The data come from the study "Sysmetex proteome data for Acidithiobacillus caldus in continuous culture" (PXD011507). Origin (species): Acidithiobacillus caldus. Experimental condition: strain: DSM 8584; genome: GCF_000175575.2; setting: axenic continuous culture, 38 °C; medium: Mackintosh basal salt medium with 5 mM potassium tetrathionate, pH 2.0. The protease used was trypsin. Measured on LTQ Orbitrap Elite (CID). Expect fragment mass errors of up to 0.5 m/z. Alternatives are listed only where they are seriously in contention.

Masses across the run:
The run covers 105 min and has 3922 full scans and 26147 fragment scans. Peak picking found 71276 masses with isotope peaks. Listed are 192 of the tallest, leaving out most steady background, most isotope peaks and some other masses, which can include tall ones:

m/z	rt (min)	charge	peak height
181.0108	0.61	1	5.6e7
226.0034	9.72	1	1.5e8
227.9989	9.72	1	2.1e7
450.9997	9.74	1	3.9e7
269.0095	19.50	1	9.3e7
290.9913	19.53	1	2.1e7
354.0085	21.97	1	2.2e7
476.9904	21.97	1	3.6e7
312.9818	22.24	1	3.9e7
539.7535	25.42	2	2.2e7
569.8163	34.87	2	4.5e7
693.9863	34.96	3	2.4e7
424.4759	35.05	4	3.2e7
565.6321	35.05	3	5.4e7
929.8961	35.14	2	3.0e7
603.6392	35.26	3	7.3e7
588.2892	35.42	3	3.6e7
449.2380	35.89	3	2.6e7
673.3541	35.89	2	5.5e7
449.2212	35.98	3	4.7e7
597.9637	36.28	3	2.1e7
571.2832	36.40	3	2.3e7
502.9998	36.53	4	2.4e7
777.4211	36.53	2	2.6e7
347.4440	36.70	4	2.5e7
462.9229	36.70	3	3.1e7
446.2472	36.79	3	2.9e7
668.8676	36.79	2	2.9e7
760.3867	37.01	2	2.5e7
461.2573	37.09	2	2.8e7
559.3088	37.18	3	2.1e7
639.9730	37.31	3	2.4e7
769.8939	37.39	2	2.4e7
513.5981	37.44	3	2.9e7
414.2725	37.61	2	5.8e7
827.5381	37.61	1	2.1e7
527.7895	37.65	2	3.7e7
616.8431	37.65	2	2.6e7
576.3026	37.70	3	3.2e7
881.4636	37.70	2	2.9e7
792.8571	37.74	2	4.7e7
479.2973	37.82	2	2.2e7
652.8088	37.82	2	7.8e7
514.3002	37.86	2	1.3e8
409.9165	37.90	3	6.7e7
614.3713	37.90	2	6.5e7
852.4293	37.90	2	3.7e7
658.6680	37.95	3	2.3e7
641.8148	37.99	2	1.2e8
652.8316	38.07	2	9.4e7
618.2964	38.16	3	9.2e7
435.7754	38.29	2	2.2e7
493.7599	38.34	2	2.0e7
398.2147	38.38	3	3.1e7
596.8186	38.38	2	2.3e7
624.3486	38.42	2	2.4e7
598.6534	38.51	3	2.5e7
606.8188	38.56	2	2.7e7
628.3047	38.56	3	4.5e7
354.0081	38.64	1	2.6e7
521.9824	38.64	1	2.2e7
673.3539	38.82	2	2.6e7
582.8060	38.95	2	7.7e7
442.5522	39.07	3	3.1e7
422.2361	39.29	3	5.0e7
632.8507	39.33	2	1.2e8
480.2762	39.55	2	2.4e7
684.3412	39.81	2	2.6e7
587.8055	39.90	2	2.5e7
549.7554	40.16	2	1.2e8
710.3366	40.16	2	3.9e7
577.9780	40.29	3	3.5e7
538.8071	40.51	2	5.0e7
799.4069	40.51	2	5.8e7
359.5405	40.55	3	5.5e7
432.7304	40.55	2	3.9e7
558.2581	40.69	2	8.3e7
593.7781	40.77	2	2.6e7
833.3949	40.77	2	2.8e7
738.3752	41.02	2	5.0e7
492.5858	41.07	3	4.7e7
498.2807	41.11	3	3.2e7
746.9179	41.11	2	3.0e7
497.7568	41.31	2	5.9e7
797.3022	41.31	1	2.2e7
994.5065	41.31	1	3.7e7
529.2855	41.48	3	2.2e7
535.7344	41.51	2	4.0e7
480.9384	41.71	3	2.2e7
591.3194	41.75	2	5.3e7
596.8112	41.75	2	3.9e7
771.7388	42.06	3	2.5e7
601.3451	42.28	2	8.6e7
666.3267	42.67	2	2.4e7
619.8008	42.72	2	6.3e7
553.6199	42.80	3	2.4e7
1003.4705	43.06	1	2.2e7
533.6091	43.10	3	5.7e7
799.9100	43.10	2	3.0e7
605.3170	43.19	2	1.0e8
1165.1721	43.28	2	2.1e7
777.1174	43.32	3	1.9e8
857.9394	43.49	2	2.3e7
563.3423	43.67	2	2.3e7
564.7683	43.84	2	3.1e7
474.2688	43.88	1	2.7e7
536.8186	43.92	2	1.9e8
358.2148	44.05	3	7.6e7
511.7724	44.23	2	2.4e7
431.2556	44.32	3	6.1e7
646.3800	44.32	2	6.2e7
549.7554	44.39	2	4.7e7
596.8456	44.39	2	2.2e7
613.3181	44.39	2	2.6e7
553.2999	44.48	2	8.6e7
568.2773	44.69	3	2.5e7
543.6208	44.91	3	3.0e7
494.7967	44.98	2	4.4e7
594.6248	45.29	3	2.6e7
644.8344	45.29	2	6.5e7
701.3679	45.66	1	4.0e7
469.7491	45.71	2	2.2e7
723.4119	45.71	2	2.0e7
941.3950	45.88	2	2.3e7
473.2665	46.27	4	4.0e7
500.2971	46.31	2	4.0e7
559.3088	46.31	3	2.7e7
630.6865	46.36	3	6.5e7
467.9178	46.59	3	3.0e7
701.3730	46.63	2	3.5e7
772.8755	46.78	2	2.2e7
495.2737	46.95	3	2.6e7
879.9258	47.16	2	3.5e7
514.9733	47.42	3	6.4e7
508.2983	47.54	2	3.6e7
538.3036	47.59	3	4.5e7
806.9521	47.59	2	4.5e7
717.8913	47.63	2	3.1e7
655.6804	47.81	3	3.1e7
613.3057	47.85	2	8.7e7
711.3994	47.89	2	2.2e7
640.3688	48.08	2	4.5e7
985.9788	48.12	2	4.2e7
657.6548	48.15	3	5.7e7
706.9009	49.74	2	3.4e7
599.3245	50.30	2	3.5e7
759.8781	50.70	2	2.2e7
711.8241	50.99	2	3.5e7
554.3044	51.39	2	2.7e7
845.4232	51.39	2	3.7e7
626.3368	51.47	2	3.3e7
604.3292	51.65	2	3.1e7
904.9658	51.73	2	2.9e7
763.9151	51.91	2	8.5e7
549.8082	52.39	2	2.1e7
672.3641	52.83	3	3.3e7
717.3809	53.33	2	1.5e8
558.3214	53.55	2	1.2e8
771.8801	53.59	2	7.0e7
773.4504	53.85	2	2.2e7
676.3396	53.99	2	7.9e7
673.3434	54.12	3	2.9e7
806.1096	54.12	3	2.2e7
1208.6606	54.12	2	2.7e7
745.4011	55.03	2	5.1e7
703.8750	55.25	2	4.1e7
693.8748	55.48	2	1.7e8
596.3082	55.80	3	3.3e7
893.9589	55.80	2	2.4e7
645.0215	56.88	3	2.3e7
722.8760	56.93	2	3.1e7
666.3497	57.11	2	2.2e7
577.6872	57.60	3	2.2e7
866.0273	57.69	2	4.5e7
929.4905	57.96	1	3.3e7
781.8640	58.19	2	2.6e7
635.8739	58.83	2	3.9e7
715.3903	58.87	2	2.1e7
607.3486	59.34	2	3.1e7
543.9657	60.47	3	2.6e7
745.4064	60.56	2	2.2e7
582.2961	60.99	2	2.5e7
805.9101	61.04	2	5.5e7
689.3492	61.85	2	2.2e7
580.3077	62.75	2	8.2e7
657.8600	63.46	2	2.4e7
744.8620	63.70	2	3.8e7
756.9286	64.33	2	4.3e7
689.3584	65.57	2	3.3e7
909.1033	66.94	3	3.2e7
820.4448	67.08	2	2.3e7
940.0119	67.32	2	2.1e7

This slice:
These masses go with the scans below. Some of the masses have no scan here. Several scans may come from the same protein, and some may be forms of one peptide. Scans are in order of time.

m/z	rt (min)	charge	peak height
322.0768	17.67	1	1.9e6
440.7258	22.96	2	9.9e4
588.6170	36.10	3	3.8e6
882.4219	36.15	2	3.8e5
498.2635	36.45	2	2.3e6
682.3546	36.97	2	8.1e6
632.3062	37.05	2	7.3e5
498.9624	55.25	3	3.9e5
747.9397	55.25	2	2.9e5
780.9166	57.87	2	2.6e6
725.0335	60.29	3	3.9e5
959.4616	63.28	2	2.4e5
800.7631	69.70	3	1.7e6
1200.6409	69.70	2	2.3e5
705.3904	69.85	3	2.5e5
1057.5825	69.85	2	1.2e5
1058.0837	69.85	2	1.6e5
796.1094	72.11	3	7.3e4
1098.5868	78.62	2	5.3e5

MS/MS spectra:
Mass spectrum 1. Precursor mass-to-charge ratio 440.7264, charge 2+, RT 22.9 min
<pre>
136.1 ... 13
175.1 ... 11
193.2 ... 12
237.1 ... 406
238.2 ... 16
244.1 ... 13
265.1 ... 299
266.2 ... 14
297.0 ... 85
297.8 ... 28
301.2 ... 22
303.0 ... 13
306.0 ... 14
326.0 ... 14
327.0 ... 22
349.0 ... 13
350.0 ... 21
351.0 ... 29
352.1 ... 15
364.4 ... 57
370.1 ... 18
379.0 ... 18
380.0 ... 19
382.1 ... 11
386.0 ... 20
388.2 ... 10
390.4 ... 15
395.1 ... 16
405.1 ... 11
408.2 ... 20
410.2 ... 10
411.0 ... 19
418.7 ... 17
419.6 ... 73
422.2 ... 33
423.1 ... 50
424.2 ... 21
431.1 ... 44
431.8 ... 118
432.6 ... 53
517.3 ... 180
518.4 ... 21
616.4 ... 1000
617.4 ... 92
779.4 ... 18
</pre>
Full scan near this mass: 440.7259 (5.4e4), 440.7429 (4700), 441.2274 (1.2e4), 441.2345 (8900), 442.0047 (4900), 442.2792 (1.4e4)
Best hit: TYVSEGPK
Assignment confidence: secure, 99%
Close rivals: none found
From: Aliphatic amidase (amiE, A0A1E7YRW8)
Peak labels: 237.1 (a2), 265.1 (b2), 301.2 (y3), 364.4 (b3), 431.8 (precursor-H2O²⁺), 517.3 (y5), 518.4 (y5+i), 616.4 (y6), 617.4 (y6+i)

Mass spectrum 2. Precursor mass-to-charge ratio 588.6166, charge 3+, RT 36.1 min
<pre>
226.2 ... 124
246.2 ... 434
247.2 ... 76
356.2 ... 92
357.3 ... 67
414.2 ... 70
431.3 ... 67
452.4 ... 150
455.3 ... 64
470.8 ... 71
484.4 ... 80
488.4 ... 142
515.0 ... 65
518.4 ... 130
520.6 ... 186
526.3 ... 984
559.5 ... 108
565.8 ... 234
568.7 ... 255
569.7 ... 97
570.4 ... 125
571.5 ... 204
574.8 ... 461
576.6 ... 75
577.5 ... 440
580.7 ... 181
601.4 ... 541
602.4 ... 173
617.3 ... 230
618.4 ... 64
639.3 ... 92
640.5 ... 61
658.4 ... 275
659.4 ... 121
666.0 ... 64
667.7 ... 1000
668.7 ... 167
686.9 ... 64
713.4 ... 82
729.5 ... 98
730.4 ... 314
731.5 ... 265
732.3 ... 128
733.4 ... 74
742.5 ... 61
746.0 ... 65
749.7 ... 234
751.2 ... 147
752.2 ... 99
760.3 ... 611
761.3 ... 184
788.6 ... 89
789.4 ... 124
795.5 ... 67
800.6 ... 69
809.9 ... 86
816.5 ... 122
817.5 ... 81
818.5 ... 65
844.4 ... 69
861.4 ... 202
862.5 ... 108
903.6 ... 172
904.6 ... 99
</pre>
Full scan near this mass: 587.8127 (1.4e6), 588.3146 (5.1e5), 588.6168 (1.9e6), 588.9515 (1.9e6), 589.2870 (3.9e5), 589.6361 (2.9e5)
Best hit: SDDLGLEMRGTLDDAR
Assignment confidence: favoured, 75%
Close rivals: something else (outside chance, 25%)
From: Sigma-54-dependent Fis family transcriptional regulator (BAE27_04720, A0A1E7YPB0), if the peptide is right
Peak labels: 246.2 (y2), 452.4 (y8²⁺), 488.4 (b5), 601.4 (b6), 602.4 (b6+i), 667.7 (y12²⁺), 729.5 (y7-H2O), 730.4 (b7), 760.3 (b14²⁺), 795.5 (b15²⁺), 861.4 (b8), 862.5 (b8+i), 903.6 (y8), 904.6 (y8+i)

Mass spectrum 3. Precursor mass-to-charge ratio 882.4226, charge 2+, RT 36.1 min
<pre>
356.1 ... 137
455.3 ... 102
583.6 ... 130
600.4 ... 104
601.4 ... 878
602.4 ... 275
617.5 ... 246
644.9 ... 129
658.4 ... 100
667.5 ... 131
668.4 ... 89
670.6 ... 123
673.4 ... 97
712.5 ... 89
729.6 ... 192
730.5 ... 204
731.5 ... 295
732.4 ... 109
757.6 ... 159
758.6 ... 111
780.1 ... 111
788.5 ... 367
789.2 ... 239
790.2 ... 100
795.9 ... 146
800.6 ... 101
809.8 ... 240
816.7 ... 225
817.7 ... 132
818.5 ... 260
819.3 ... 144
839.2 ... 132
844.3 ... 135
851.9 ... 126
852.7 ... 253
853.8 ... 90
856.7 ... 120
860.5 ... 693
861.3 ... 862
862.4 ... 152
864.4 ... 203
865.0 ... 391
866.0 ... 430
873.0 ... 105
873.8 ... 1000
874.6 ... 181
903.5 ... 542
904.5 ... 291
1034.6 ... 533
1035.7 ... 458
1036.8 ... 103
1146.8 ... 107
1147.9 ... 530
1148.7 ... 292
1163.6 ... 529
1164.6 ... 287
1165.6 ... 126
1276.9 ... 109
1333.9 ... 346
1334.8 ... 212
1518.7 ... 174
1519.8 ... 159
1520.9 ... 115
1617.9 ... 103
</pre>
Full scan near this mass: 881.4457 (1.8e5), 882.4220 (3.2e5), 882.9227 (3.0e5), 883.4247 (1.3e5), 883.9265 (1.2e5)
Best hit: SDDLGLEMRGTLDDAR
Assignment confidence: probable, 90%
Close rivals: none found
From: Sigma-54-dependent Fis family transcriptional regulator (BAE27_04720, A0A1E7YPB0)
Peak labels: 601.4 (b6), 602.4 (b6+i), 644.9 (b12²⁺), 667.5 (y12²⁺), 673.4 (y6-NH3), 712.5 (b7-H2O), 730.5 (b7 or y7-NH3), 839.2 (y15²⁺), 861.3 (b8), 862.4 (b8+i), 873.8 (precursor-H2O²⁺), 903.5 (y8), 904.5 (y8+i), 1034.6 (y9), 1163.6 (y10), 1164.6 (y10+i), 1333.9 (y12), 1334.8 (y12+i), 1518.7 (b14), 1519.8 (b14+i)

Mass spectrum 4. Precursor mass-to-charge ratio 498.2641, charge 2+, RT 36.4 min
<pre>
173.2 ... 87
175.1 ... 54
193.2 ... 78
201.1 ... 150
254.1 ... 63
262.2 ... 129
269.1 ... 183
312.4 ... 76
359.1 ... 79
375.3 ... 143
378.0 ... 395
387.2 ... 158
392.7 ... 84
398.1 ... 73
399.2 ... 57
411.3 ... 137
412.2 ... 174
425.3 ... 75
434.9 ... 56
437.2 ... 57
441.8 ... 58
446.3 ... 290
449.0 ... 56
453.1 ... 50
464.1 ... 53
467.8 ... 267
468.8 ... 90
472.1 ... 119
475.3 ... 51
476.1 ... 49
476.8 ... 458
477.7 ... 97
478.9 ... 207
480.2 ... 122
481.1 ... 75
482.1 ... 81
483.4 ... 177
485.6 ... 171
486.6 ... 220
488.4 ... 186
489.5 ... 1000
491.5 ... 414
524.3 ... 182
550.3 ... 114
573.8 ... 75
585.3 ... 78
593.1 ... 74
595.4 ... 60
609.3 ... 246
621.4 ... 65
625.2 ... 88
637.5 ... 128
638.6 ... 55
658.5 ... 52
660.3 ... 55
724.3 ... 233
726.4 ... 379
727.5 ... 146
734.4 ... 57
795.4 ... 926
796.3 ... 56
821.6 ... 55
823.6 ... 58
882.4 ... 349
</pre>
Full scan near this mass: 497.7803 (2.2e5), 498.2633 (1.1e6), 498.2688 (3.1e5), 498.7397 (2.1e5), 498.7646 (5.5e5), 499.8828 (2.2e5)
Best hit: ISADYALSR
Assignment confidence: secure, 99%
Close rivals: none found
From: Outer membrane protein beta-barrel domain-containing protein (BAE30_05010, A0A1E7YY14)
Peak labels: 173.2 (a2), 175.1 (y1), 201.1 (b2), 254.1 (b3-H2O), 262.2 (y2), 375.3 (y3), 387.2 (b4), 441.8 (y8²⁺), 446.3 (y4), 489.5 (precursor-H2O²⁺), 550.3 (b5), 609.3 (y5), 621.4 (b6), 724.3 (y6), 734.4 (b7), 795.4 (y7), 796.3 (y7+i), 882.4 (y8)

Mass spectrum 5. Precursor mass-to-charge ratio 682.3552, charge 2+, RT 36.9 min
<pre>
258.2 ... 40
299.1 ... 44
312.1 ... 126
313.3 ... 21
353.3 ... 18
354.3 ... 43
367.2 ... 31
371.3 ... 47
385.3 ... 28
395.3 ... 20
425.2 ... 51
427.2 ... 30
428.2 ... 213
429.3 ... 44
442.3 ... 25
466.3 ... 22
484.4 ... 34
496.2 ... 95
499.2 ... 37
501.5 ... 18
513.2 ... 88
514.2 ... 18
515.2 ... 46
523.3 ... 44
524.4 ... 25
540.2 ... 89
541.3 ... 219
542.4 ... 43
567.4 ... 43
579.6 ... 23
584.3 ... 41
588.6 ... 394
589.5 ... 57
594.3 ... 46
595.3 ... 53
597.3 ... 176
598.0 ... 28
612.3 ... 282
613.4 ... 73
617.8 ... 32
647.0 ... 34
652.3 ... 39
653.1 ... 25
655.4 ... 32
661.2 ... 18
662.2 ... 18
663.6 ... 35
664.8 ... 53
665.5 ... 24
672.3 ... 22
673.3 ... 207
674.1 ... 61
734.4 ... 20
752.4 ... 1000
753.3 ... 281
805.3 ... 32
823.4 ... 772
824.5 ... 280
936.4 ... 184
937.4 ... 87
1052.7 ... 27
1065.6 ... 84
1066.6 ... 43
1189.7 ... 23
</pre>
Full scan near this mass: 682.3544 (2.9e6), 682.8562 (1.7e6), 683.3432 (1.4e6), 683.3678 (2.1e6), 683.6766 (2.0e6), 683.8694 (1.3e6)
Best hit: [+43.0058]-ALAEALYGNRDK
Assignment confidence: outside chance, 25%
Close rivals: [+43.0058]-ALAELAYGNRDK (outside chance, 5%); something else (favoured, 70%)
The order of two neighbouring residues is in doubt.
From: AAA+ ATPase domain-containing protein (BAE27_06960, A0A1E7YMX9), if the peptide is right
Peak labels (best match): 299.1 (b3), 428.2 (b4), 429.3 (b4+i), 499.2 (b5), 515.2 (y4-NH3), 584.3 (a6), 594.3 (b6-H2O), 612.3 (b6), 613.4 (b6+i), 673.3 (precursor-H2O²⁺), 734.4 (y6-H2O), 752.4 (y6), 753.3 (y6+i), 936.4 (y8), 937.4 (y8+i), 1065.6 (y9), 1066.6 (y9+i)

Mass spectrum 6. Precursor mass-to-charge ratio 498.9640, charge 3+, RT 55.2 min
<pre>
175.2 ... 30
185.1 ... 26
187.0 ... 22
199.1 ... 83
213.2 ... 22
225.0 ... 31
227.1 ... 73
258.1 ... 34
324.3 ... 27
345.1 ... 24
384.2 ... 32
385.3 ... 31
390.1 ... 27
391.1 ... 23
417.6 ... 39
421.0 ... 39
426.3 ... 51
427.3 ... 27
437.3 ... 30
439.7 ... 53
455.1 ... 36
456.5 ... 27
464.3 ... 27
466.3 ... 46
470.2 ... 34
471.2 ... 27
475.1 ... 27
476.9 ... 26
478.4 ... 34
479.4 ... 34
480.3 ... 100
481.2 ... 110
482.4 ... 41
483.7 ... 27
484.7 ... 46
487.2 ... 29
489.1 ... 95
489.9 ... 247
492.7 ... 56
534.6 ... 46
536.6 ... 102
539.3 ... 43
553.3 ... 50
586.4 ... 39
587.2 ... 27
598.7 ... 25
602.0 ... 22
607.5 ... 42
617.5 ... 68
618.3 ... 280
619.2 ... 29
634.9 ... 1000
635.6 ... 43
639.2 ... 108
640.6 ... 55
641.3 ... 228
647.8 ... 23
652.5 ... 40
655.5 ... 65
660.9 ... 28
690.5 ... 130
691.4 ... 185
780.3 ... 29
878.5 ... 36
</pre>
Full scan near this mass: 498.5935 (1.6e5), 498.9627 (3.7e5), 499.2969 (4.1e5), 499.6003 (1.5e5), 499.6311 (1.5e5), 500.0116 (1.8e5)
Best hit: ILYLNPAAEHLLK
Assignment confidence: secure, 99%
Close rivals: none found
From: Sensory histidine kinase/phosphatase NtrB (BAE30_08925, A0A1E7YUS2)
Peak labels: 199.1 (a2), 227.1 (b2), 390.1 (b3), 439.7 (y8²⁺), 618.3 (b11²⁺), 634.9 (y11²⁺), 639.2 (y5), 691.4 (y12²⁺), 878.5 (y8)

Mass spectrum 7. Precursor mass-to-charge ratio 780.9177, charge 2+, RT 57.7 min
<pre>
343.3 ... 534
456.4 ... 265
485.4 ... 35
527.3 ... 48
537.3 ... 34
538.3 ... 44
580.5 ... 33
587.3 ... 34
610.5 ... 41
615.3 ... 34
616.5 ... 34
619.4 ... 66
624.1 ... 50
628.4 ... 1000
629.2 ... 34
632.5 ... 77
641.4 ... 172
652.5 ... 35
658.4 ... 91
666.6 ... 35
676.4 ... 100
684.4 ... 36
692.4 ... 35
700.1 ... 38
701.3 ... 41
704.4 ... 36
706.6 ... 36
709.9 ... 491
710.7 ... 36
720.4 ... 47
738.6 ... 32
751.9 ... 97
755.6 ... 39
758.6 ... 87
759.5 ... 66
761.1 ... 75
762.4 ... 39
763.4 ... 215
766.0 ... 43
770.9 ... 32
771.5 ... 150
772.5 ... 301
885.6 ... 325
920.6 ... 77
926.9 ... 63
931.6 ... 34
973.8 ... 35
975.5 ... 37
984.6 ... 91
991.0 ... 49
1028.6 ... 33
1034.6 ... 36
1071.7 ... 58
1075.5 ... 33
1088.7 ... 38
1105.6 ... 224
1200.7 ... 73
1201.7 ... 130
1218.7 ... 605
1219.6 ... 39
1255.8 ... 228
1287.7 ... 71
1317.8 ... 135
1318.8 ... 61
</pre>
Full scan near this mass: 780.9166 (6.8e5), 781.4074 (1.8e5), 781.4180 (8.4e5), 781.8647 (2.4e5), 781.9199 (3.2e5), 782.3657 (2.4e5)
Best hit: AAYPSSVLMNALPAR
Assignment confidence: secure, 99%
Close rivals: none found
From: Histidinol dehydrogenase (hisD, A0A1E7YM99)
Peak labels: 343.3 (y3), 456.4 (y4), 527.3 (y5), 628.4 (y12²⁺), 641.4 (y6), 658.4 (b7-H2O), 676.4 (b7), 709.9 (y13²⁺), 771.5 (b8-H2O), 772.5 (y7), 885.6 (y8), 920.6 (b9), 984.6 (y9), 1034.6 (b10), 1071.7 (y10), 1105.6 (b11), 1200.7 (b12-H2O), 1201.7 (b12-NH3), 1218.7 (b12), 1219.6 (b12+i), 1255.8 (y12), 1287.7 (a13)

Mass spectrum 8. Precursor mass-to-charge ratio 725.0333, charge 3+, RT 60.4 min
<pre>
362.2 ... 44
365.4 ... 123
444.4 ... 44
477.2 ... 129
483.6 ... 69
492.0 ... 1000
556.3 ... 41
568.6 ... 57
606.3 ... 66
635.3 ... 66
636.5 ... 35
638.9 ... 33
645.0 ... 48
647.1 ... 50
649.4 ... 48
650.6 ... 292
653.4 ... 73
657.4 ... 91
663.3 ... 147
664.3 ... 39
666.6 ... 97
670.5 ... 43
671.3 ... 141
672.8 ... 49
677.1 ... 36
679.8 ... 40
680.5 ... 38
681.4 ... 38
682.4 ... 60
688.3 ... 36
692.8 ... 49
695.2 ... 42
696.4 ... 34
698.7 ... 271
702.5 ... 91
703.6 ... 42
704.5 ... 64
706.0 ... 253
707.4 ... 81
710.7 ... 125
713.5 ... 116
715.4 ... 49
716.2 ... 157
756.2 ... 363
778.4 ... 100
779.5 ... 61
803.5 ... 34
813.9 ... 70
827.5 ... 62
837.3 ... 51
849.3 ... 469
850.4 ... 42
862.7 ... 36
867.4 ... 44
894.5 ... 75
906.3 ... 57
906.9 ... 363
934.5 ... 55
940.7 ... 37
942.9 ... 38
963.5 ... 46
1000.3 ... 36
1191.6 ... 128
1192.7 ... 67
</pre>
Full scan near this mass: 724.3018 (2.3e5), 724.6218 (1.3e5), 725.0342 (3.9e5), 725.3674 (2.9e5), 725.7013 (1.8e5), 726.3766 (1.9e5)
Best hit: [-17.0265]-QLHDWDANLDPLVENRVR
Assignment confidence: secure, 99%
Close rivals: none found
From: Histidinol dehydrogenase (hisD, A0A1E7YM99)
Peak labels: 362.2 (b3), 477.2 (b4), 492.0 (y8²⁺), 650.6 (y16³⁺), 663.3 (b5), 664.3 (b5+i), 698.7 (y12²⁺), 756.2 (y13²⁺), 778.4 (b6), 779.5 (b6+i), 849.3 (b7), 850.4 (b7+i), 906.9 (y15²⁺), 963.5 (b8), 1191.6 (b10)

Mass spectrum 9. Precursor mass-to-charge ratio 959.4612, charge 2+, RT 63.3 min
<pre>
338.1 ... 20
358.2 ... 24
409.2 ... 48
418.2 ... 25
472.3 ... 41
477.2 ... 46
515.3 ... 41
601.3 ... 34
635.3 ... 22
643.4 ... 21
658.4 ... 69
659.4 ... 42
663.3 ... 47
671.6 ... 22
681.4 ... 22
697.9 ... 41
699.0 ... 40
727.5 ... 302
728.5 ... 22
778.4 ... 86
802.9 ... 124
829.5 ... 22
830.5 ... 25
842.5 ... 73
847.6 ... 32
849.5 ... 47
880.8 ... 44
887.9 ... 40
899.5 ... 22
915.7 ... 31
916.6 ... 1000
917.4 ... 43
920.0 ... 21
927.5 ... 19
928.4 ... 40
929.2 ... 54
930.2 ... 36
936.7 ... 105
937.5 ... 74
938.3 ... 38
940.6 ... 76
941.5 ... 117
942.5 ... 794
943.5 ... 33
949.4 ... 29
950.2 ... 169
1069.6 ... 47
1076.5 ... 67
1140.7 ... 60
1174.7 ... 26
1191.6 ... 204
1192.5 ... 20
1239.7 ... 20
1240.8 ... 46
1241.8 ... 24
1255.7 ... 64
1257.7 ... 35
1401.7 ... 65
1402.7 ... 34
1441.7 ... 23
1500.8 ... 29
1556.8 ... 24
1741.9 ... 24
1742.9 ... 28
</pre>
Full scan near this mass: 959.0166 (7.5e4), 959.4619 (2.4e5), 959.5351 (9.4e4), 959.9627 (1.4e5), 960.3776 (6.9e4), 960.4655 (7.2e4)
Compared with scan 8, the neutral mass is about 255.17 Da lighter. Recurring here: that scan's b4, b5, b6, b7 and b10.
Best hit: [-17.0265]-QLHDWDANLDPLVENR
Assignment confidence: secure, 99%
Close rivals: none found
From: Histidinol dehydrogenase (hisD, A0A1E7YM99)
Peak labels: 418.2 (y3), 477.2 (b4), 635.3 (a5), 663.3 (b5), 727.5 (y6), 728.5 (y6+i), 778.4 (b6), 842.5 (y7), 847.6 (y14²⁺), 849.5 (b7), 950.2 (precursor-H2O²⁺), 1069.6 (y9), 1076.5 (b9), 1140.7 (y10), 1191.6 (b10), 1192.5 (b10+i), 1255.7 (y11), 1401.7 (b12), 1402.7 (b12+i), 1441.7 (y12), 1500.8 (b13), 1556.8 (y13)

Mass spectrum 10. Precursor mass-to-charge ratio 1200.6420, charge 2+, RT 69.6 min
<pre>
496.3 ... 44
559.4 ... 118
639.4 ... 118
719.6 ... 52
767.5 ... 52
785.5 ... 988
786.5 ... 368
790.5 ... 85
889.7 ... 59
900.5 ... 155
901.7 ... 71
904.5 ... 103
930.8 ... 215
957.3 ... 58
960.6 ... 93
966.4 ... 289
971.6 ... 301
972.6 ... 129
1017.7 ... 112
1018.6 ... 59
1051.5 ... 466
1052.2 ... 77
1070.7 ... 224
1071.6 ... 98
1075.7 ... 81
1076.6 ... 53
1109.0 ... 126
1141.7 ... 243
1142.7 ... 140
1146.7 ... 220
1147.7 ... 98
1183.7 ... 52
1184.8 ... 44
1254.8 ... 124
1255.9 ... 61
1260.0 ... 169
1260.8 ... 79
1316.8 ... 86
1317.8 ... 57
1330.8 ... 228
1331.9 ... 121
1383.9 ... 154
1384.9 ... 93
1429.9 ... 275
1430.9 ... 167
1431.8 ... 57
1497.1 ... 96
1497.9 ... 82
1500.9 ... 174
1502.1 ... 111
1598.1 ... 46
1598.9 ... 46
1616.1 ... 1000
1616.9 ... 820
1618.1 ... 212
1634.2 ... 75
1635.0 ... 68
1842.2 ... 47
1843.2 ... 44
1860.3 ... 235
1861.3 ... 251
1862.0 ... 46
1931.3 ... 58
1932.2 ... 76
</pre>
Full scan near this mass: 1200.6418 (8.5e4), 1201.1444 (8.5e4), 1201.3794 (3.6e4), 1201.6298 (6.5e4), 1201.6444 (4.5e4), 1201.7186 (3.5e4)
Best hit: IADGIAPEHLELAVADPEALLDK
Assignment confidence: secure, 99%
Close rivals: none found
From: Histidinol dehydrogenase (hisD, A0A1E7YM99)
Peak labels: 559.4 (y5), 767.5 (b8), 785.5 (y7), 786.5 (y7+i), 900.5 (y8), 904.5 (b9), 930.8 (y17²⁺), 966.4 (y18²⁺), 971.6 (y9), 972.6 (y9+i), 1017.7 (b10), 1018.6 (b10+i), 1051.5 (y20²⁺), 1070.7 (y10), 1071.6 (y10+i), 1109.0 (y21²⁺), 1141.7 (y11), 1142.7 (y11+i), 1146.7 (b11), 1147.7 (b11+i), 1254.8 (y12), 1255.9 (y12+i), 1330.8 (b13), 1331.9 (b13+i), 1383.9 (y13), 1384.9 (y13+i), 1429.9 (b14), 1430.9 (b14+i), 1497.1 (y14), 1497.9 (y14+i), 1500.9 (b15), 1502.1 (b15+i), 1616.1 (b16), 1616.9 (b16+i), 1634.2 (y15), 1860.3 (y17), 1861.3 (y17+i), 1931.3 (y18), 1932.2 (y18+i)

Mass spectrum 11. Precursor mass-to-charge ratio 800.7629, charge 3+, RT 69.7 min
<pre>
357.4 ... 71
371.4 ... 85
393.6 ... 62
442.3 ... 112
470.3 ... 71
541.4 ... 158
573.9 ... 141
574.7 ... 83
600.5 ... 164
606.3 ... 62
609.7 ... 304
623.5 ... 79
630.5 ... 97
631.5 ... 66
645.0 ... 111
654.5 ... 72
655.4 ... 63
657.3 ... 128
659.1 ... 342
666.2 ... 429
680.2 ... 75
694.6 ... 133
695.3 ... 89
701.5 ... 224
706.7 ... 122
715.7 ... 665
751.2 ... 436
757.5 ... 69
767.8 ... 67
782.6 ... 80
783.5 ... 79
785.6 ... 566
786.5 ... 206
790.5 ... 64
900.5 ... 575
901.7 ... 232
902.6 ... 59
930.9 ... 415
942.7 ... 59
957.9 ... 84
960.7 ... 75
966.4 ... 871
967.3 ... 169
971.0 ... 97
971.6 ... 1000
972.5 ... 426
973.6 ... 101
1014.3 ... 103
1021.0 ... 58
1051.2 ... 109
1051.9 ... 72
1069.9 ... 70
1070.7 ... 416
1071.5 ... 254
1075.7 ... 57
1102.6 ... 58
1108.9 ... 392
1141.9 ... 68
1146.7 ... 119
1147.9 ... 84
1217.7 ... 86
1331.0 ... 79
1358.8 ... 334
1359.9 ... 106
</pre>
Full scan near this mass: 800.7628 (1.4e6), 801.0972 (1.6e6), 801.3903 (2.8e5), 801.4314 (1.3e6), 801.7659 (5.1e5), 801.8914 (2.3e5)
The same neutral mass as scan 10, at another charge and at about the same time. Shared peaks include scan 10's y7, y8, y9, y10, y17²⁺, y18²⁺, y20²⁺ and y21²⁺.
Best hit: IADGIAPEHLELAVADPEALLDK
Assignment confidence: secure, 99%
Close rivals: none found
From: Histidinol dehydrogenase (hisD, A0A1E7YM99)
Peak labels: 470.3 (b5), 541.4 (b6), 573.9 (b11²⁺), 630.5 (b12²⁺), 666.2 (b13²⁺), 701.5 (y20³⁺), 706.7 (b14-H2O²⁺), 715.7 (b14²⁺), 751.2 (b15²⁺), 785.6 (y7), 786.5 (y7+i), 900.5 (y8), 901.7 (y8+i), 930.9 (y17²⁺), 966.4 (y18²⁺), 971.6 (y9), 972.5 (y9+i), 1051.2 (y20²⁺), 1070.7 (y10), 1071.5 (y10+i), 1108.9 (y21²⁺), 1146.7 (b11), 1331.0 (b13)

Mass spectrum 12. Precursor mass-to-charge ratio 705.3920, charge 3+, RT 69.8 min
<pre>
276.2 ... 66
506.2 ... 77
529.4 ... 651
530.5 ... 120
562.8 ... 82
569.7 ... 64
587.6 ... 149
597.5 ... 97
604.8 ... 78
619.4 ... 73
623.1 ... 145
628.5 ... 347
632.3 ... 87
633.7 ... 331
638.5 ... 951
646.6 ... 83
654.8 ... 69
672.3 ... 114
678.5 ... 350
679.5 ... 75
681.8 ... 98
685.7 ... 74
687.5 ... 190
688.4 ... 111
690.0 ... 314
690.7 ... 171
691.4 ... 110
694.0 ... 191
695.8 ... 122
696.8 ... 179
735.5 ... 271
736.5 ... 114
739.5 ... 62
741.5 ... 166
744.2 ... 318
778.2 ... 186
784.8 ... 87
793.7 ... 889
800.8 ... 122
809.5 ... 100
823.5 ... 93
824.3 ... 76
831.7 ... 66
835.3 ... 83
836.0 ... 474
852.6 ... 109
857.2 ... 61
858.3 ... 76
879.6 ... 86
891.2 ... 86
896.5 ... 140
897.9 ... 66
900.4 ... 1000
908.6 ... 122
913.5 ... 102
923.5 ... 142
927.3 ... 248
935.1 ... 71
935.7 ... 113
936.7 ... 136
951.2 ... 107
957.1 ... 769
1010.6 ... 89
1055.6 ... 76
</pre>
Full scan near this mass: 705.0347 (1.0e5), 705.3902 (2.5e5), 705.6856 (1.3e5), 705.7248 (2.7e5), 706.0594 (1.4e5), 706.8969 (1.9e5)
Best hit: LGGAQAVAALAYGTELVPAVDK
Assignment confidence: probable, 90%
Close rivals: none found
From: Histidinol dehydrogenase (hisD, A0A1E7YM99)
Peak labels: 529.4 (y5), 530.5 (y5+i), 597.5 (b7), 623.1 (b14²⁺ or y12-H2O²⁺), 628.5 (y6), 632.3 (y12²⁺), 678.5 (b15-H2O²⁺), 687.5 (b15²⁺), 739.5 (b9), 741.5 (y7), 744.2 (b16²⁺), 793.7 (b17²⁺), 852.6 (b10), 908.6 (y18²⁺), 923.5 (b11), 927.3 (b20²⁺), 935.1 (y19-H2O²⁺), 1010.6 (y10-H2O)

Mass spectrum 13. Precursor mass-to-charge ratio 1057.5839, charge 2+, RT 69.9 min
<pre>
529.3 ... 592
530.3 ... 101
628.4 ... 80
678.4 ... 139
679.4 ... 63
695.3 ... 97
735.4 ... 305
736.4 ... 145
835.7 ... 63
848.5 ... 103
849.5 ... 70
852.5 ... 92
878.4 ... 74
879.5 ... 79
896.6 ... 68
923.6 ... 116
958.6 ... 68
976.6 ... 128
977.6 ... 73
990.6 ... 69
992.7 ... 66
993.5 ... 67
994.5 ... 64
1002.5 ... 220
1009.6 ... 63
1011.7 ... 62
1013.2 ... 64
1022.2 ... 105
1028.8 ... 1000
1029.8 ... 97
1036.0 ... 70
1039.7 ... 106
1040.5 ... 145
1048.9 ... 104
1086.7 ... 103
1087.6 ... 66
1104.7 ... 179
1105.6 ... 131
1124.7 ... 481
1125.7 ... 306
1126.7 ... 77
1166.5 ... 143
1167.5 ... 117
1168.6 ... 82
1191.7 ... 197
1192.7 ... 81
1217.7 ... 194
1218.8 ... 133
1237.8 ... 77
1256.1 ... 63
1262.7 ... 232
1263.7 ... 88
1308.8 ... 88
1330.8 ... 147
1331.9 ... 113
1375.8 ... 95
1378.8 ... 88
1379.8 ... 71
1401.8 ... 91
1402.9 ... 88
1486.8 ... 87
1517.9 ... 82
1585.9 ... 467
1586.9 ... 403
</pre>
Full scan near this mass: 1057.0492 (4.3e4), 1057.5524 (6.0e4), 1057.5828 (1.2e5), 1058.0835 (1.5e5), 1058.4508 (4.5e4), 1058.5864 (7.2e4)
The same neutral mass as scan 12, at another charge and at about the same time. The peaks in common include that scan's b10, b11, y5 and y6.
Best hit: LGGAQAVAALAYGTELVPAVDK
Assignment confidence: probable, 90%
Close rivals: none found
From: Histidinol dehydrogenase (hisD, A0A1E7YM99)
Peak labels: 529.3 (y5), 530.3 (y5+i), 628.4 (y6), 852.5 (b10), 923.6 (b11), 1028.8 (y10), 1029.8 (y10+i), 1048.9 (precursor-H2O²⁺), 1086.7 (b12), 1087.6 (b12+i), 1191.7 (y11), 1192.7 (y11+i), 1262.7 (y12), 1263.7 (y12+i), 1375.8 (y13), 1486.8 (b16), 1517.9 (y15), 1585.9 (b17), 1586.9 (b17+i)

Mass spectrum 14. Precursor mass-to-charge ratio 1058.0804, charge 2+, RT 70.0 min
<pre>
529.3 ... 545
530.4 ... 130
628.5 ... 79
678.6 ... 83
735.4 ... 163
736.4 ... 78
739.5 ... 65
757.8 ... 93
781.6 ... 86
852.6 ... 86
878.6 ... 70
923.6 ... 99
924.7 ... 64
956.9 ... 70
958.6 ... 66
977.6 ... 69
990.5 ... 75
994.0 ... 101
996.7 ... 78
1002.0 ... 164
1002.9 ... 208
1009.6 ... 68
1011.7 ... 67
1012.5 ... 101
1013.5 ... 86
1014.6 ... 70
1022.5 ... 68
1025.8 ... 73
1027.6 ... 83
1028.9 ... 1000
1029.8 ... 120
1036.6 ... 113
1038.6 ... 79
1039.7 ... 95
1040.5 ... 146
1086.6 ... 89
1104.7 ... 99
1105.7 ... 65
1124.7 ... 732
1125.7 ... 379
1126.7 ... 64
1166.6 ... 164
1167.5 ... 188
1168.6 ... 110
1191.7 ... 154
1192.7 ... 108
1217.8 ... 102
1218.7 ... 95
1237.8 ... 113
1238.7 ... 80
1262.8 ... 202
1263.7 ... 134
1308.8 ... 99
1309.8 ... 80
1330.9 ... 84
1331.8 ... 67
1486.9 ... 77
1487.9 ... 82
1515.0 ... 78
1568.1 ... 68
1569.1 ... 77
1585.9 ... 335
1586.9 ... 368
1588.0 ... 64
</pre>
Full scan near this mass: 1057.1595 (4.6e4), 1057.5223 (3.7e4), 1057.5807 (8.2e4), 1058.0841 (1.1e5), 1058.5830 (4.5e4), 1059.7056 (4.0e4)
Best hit: LGGAQAVAALAYGTELVPAVDK picked at isotope +1
Assignment confidence: favoured, 75%
Close rivals: something else (outside chance, 25%)
From: Histidinol dehydrogenase (hisD, A0A1E7YM99), if the peptide is right
Peak labels: 529.3 (y5), 530.4 (y5+i), 628.5 (y6), 739.5 (b9), 852.6 (b10), 923.6 (b11), 924.7 (b11+i), 1011.7 (y10-NH3), 1028.9 (y10), 1029.8 (y10+i), 1086.6 (b12), 1191.7 (y11), 1192.7 (y11+i), 1262.8 (y12), 1263.7 (y12+i), 1486.9 (b16), 1487.9 (b16+i), 1568.1 (b17-H2O), 1585.9 (b17), 1586.9 (b17+i)

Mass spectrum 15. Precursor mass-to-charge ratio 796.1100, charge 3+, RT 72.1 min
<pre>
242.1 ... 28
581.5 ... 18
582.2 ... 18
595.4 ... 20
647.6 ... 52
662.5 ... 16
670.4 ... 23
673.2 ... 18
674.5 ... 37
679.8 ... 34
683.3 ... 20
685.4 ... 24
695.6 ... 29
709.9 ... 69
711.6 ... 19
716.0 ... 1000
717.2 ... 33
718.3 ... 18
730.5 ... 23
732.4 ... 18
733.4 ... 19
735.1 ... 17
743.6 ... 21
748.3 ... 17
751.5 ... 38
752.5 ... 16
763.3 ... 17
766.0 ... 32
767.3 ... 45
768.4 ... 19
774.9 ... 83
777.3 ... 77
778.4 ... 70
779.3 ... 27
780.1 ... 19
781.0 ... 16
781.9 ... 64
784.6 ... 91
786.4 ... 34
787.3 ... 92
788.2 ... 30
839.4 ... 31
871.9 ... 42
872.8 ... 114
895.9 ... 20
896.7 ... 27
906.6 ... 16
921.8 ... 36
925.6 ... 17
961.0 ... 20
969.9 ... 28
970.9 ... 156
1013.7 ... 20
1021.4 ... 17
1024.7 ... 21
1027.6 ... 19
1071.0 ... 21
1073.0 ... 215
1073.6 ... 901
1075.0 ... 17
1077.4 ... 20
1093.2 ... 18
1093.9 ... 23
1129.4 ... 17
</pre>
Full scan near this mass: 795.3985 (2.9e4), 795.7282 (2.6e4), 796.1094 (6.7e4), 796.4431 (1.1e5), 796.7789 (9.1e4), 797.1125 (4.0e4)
Best hit: LQPGAELEPLAHSPVMLETLIK
Assignment confidence: probable, 90%
Close rivals: none found
From: Sigma-54-dependent Fis family transcriptional regulator (BAE27_04720, A0A1E7YPB0)
Peak labels: 242.1 (b2), 716.0 (y20³⁺), 774.9 (y14²⁺), 839.4 (y15²⁺), 1024.7 (y19²⁺), 1073.0 (y20²⁺)

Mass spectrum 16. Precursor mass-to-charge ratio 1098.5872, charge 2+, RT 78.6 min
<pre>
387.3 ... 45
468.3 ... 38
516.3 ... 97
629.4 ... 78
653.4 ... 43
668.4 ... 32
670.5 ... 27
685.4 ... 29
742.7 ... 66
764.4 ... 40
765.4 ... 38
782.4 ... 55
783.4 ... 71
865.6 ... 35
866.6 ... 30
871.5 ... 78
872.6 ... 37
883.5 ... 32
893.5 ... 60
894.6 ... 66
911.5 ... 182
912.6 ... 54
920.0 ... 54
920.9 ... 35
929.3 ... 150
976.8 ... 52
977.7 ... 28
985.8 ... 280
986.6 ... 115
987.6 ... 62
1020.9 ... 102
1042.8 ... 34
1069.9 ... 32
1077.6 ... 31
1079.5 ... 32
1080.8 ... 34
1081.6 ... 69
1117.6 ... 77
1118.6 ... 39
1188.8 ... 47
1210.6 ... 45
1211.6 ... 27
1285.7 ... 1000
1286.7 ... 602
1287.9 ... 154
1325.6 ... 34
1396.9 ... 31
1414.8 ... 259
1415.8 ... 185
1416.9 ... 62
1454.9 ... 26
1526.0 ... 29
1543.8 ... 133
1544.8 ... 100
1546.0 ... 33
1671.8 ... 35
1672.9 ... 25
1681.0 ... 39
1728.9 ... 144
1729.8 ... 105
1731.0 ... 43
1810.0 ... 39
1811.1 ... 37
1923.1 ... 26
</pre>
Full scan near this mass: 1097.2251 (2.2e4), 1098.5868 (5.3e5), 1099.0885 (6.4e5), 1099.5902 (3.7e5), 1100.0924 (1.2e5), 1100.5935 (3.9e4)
Best hit: LLLQGQEEPAMDELLELVR
Assignment confidence: secure, 99%
Close rivals: none found
From: Thioredoxin (BAE27_10010, A0A1E7YLB5)
Peak labels: 387.3 (y3), 468.3 (b4), 516.3 (y4), 629.4 (y5), 653.4 (b6), 764.4 (b7-H2O), 782.4 (b7), 871.5 (y7), 872.6 (y7+i), 883.5 (a8), 893.5 (b8-H2O), 894.6 (b8-NH3), 911.5 (b8), 912.6 (b8+i), 920.0 (y16-H2O²⁺), 929.3 (y16²⁺), 985.8 (y17²⁺), 1079.5 (b10), 1117.6 (y9), 1118.6 (y9+i), 1210.6 (b11), 1211.6 (b11+i), 1285.7 (y11), 1286.7 (y11+i), 1325.6 (b12), 1396.9 (y12-H2O), 1414.8 (y12), 1415.8 (y12+i), 1543.8 (y13), 1544.8 (y13+i), 1671.8 (y14), 1672.9 (y14+i), 1681.0 (b15), 1728.9 (y15), 1729.8 (y15+i), 1810.0 (b16), 1811.1 (b16+i), 1923.1 (b17)

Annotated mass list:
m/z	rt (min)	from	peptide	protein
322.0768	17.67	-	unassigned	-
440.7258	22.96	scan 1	TYVSEGPK	amiE
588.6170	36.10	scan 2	SDDLGLEMRGTLDDAR (uncertain)	Sigma-54-dependent Fis family transcriptional regulator (A0A1E7YPB0), if the peptide is right
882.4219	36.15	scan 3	SDDLGLEMRGTLDDAR	Sigma-54-dependent Fis family transcriptional regulator (A0A1E7YPB0)
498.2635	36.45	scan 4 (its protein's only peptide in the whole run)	ISADYALSR	Outer membrane protein beta-barrel domain-containing protein (A0A1E7YY14) (rests on one peptide)
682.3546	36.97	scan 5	[+43.0058]-ALAEALYGNRDK (only a guess)	AAA+ ATPase domain-containing protein (A0A1E7YMX9), if the peptide is right
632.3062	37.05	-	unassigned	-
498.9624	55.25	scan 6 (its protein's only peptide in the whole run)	ILYLNPAAEHLLK	Sensory histidine kinase/phosphatase NtrB (A0A1E7YUS2) (rests on one peptide)
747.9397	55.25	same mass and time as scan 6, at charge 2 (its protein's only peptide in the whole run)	ILYLNPAAEHLLK	Sensory histidine kinase/phosphatase NtrB (A0A1E7YUS2) (rests on one peptide)
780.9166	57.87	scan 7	AAYPSSVLMNALPAR	hisD
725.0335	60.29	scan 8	[-17.0265]-QLHDWDANLDPLVENRVR	hisD
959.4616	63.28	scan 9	[-17.0265]-QLHDWDANLDPLVENR	hisD
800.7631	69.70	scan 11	IADGIAPEHLELAVADPEALLDK	hisD
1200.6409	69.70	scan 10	IADGIAPEHLELAVADPEALLDK	hisD
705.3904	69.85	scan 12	LGGAQAVAALAYGTELVPAVDK	hisD
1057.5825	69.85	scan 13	LGGAQAVAALAYGTELVPAVDK	hisD
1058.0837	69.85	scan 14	LGGAQAVAALAYGTELVPAVDK picked at isotope +1 (uncertain)	hisD, if the peptide is right
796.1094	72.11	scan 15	LQPGAELEPLAHSPVMLETLIK	Sigma-54-dependent Fis family transcriptional regulator (A0A1E7YPB0)
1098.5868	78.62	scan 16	LLLQGQEEPAMDELLELVR	Thioredoxin (A0A1E7YLB5)

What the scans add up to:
- Scans 3 and 15: 2 peptides of Sigma-54-dependent Fis family transcriptional regulator (BAE27_04720, A0A1E7YPB0). These scans cover residues 123-144 and 369-384 of its 447 residues. Scan 2 may belong here too.
- Scans 7, 8, 9, 10, 11, 12 and 13: 5 peptides of Histidinol dehydrogenase (hisD, A0A1E7YM99). These scans cover residues 17-34, 136-150, 187-208 and 320-342 of its 431 residues. Scan 14 may belong here too.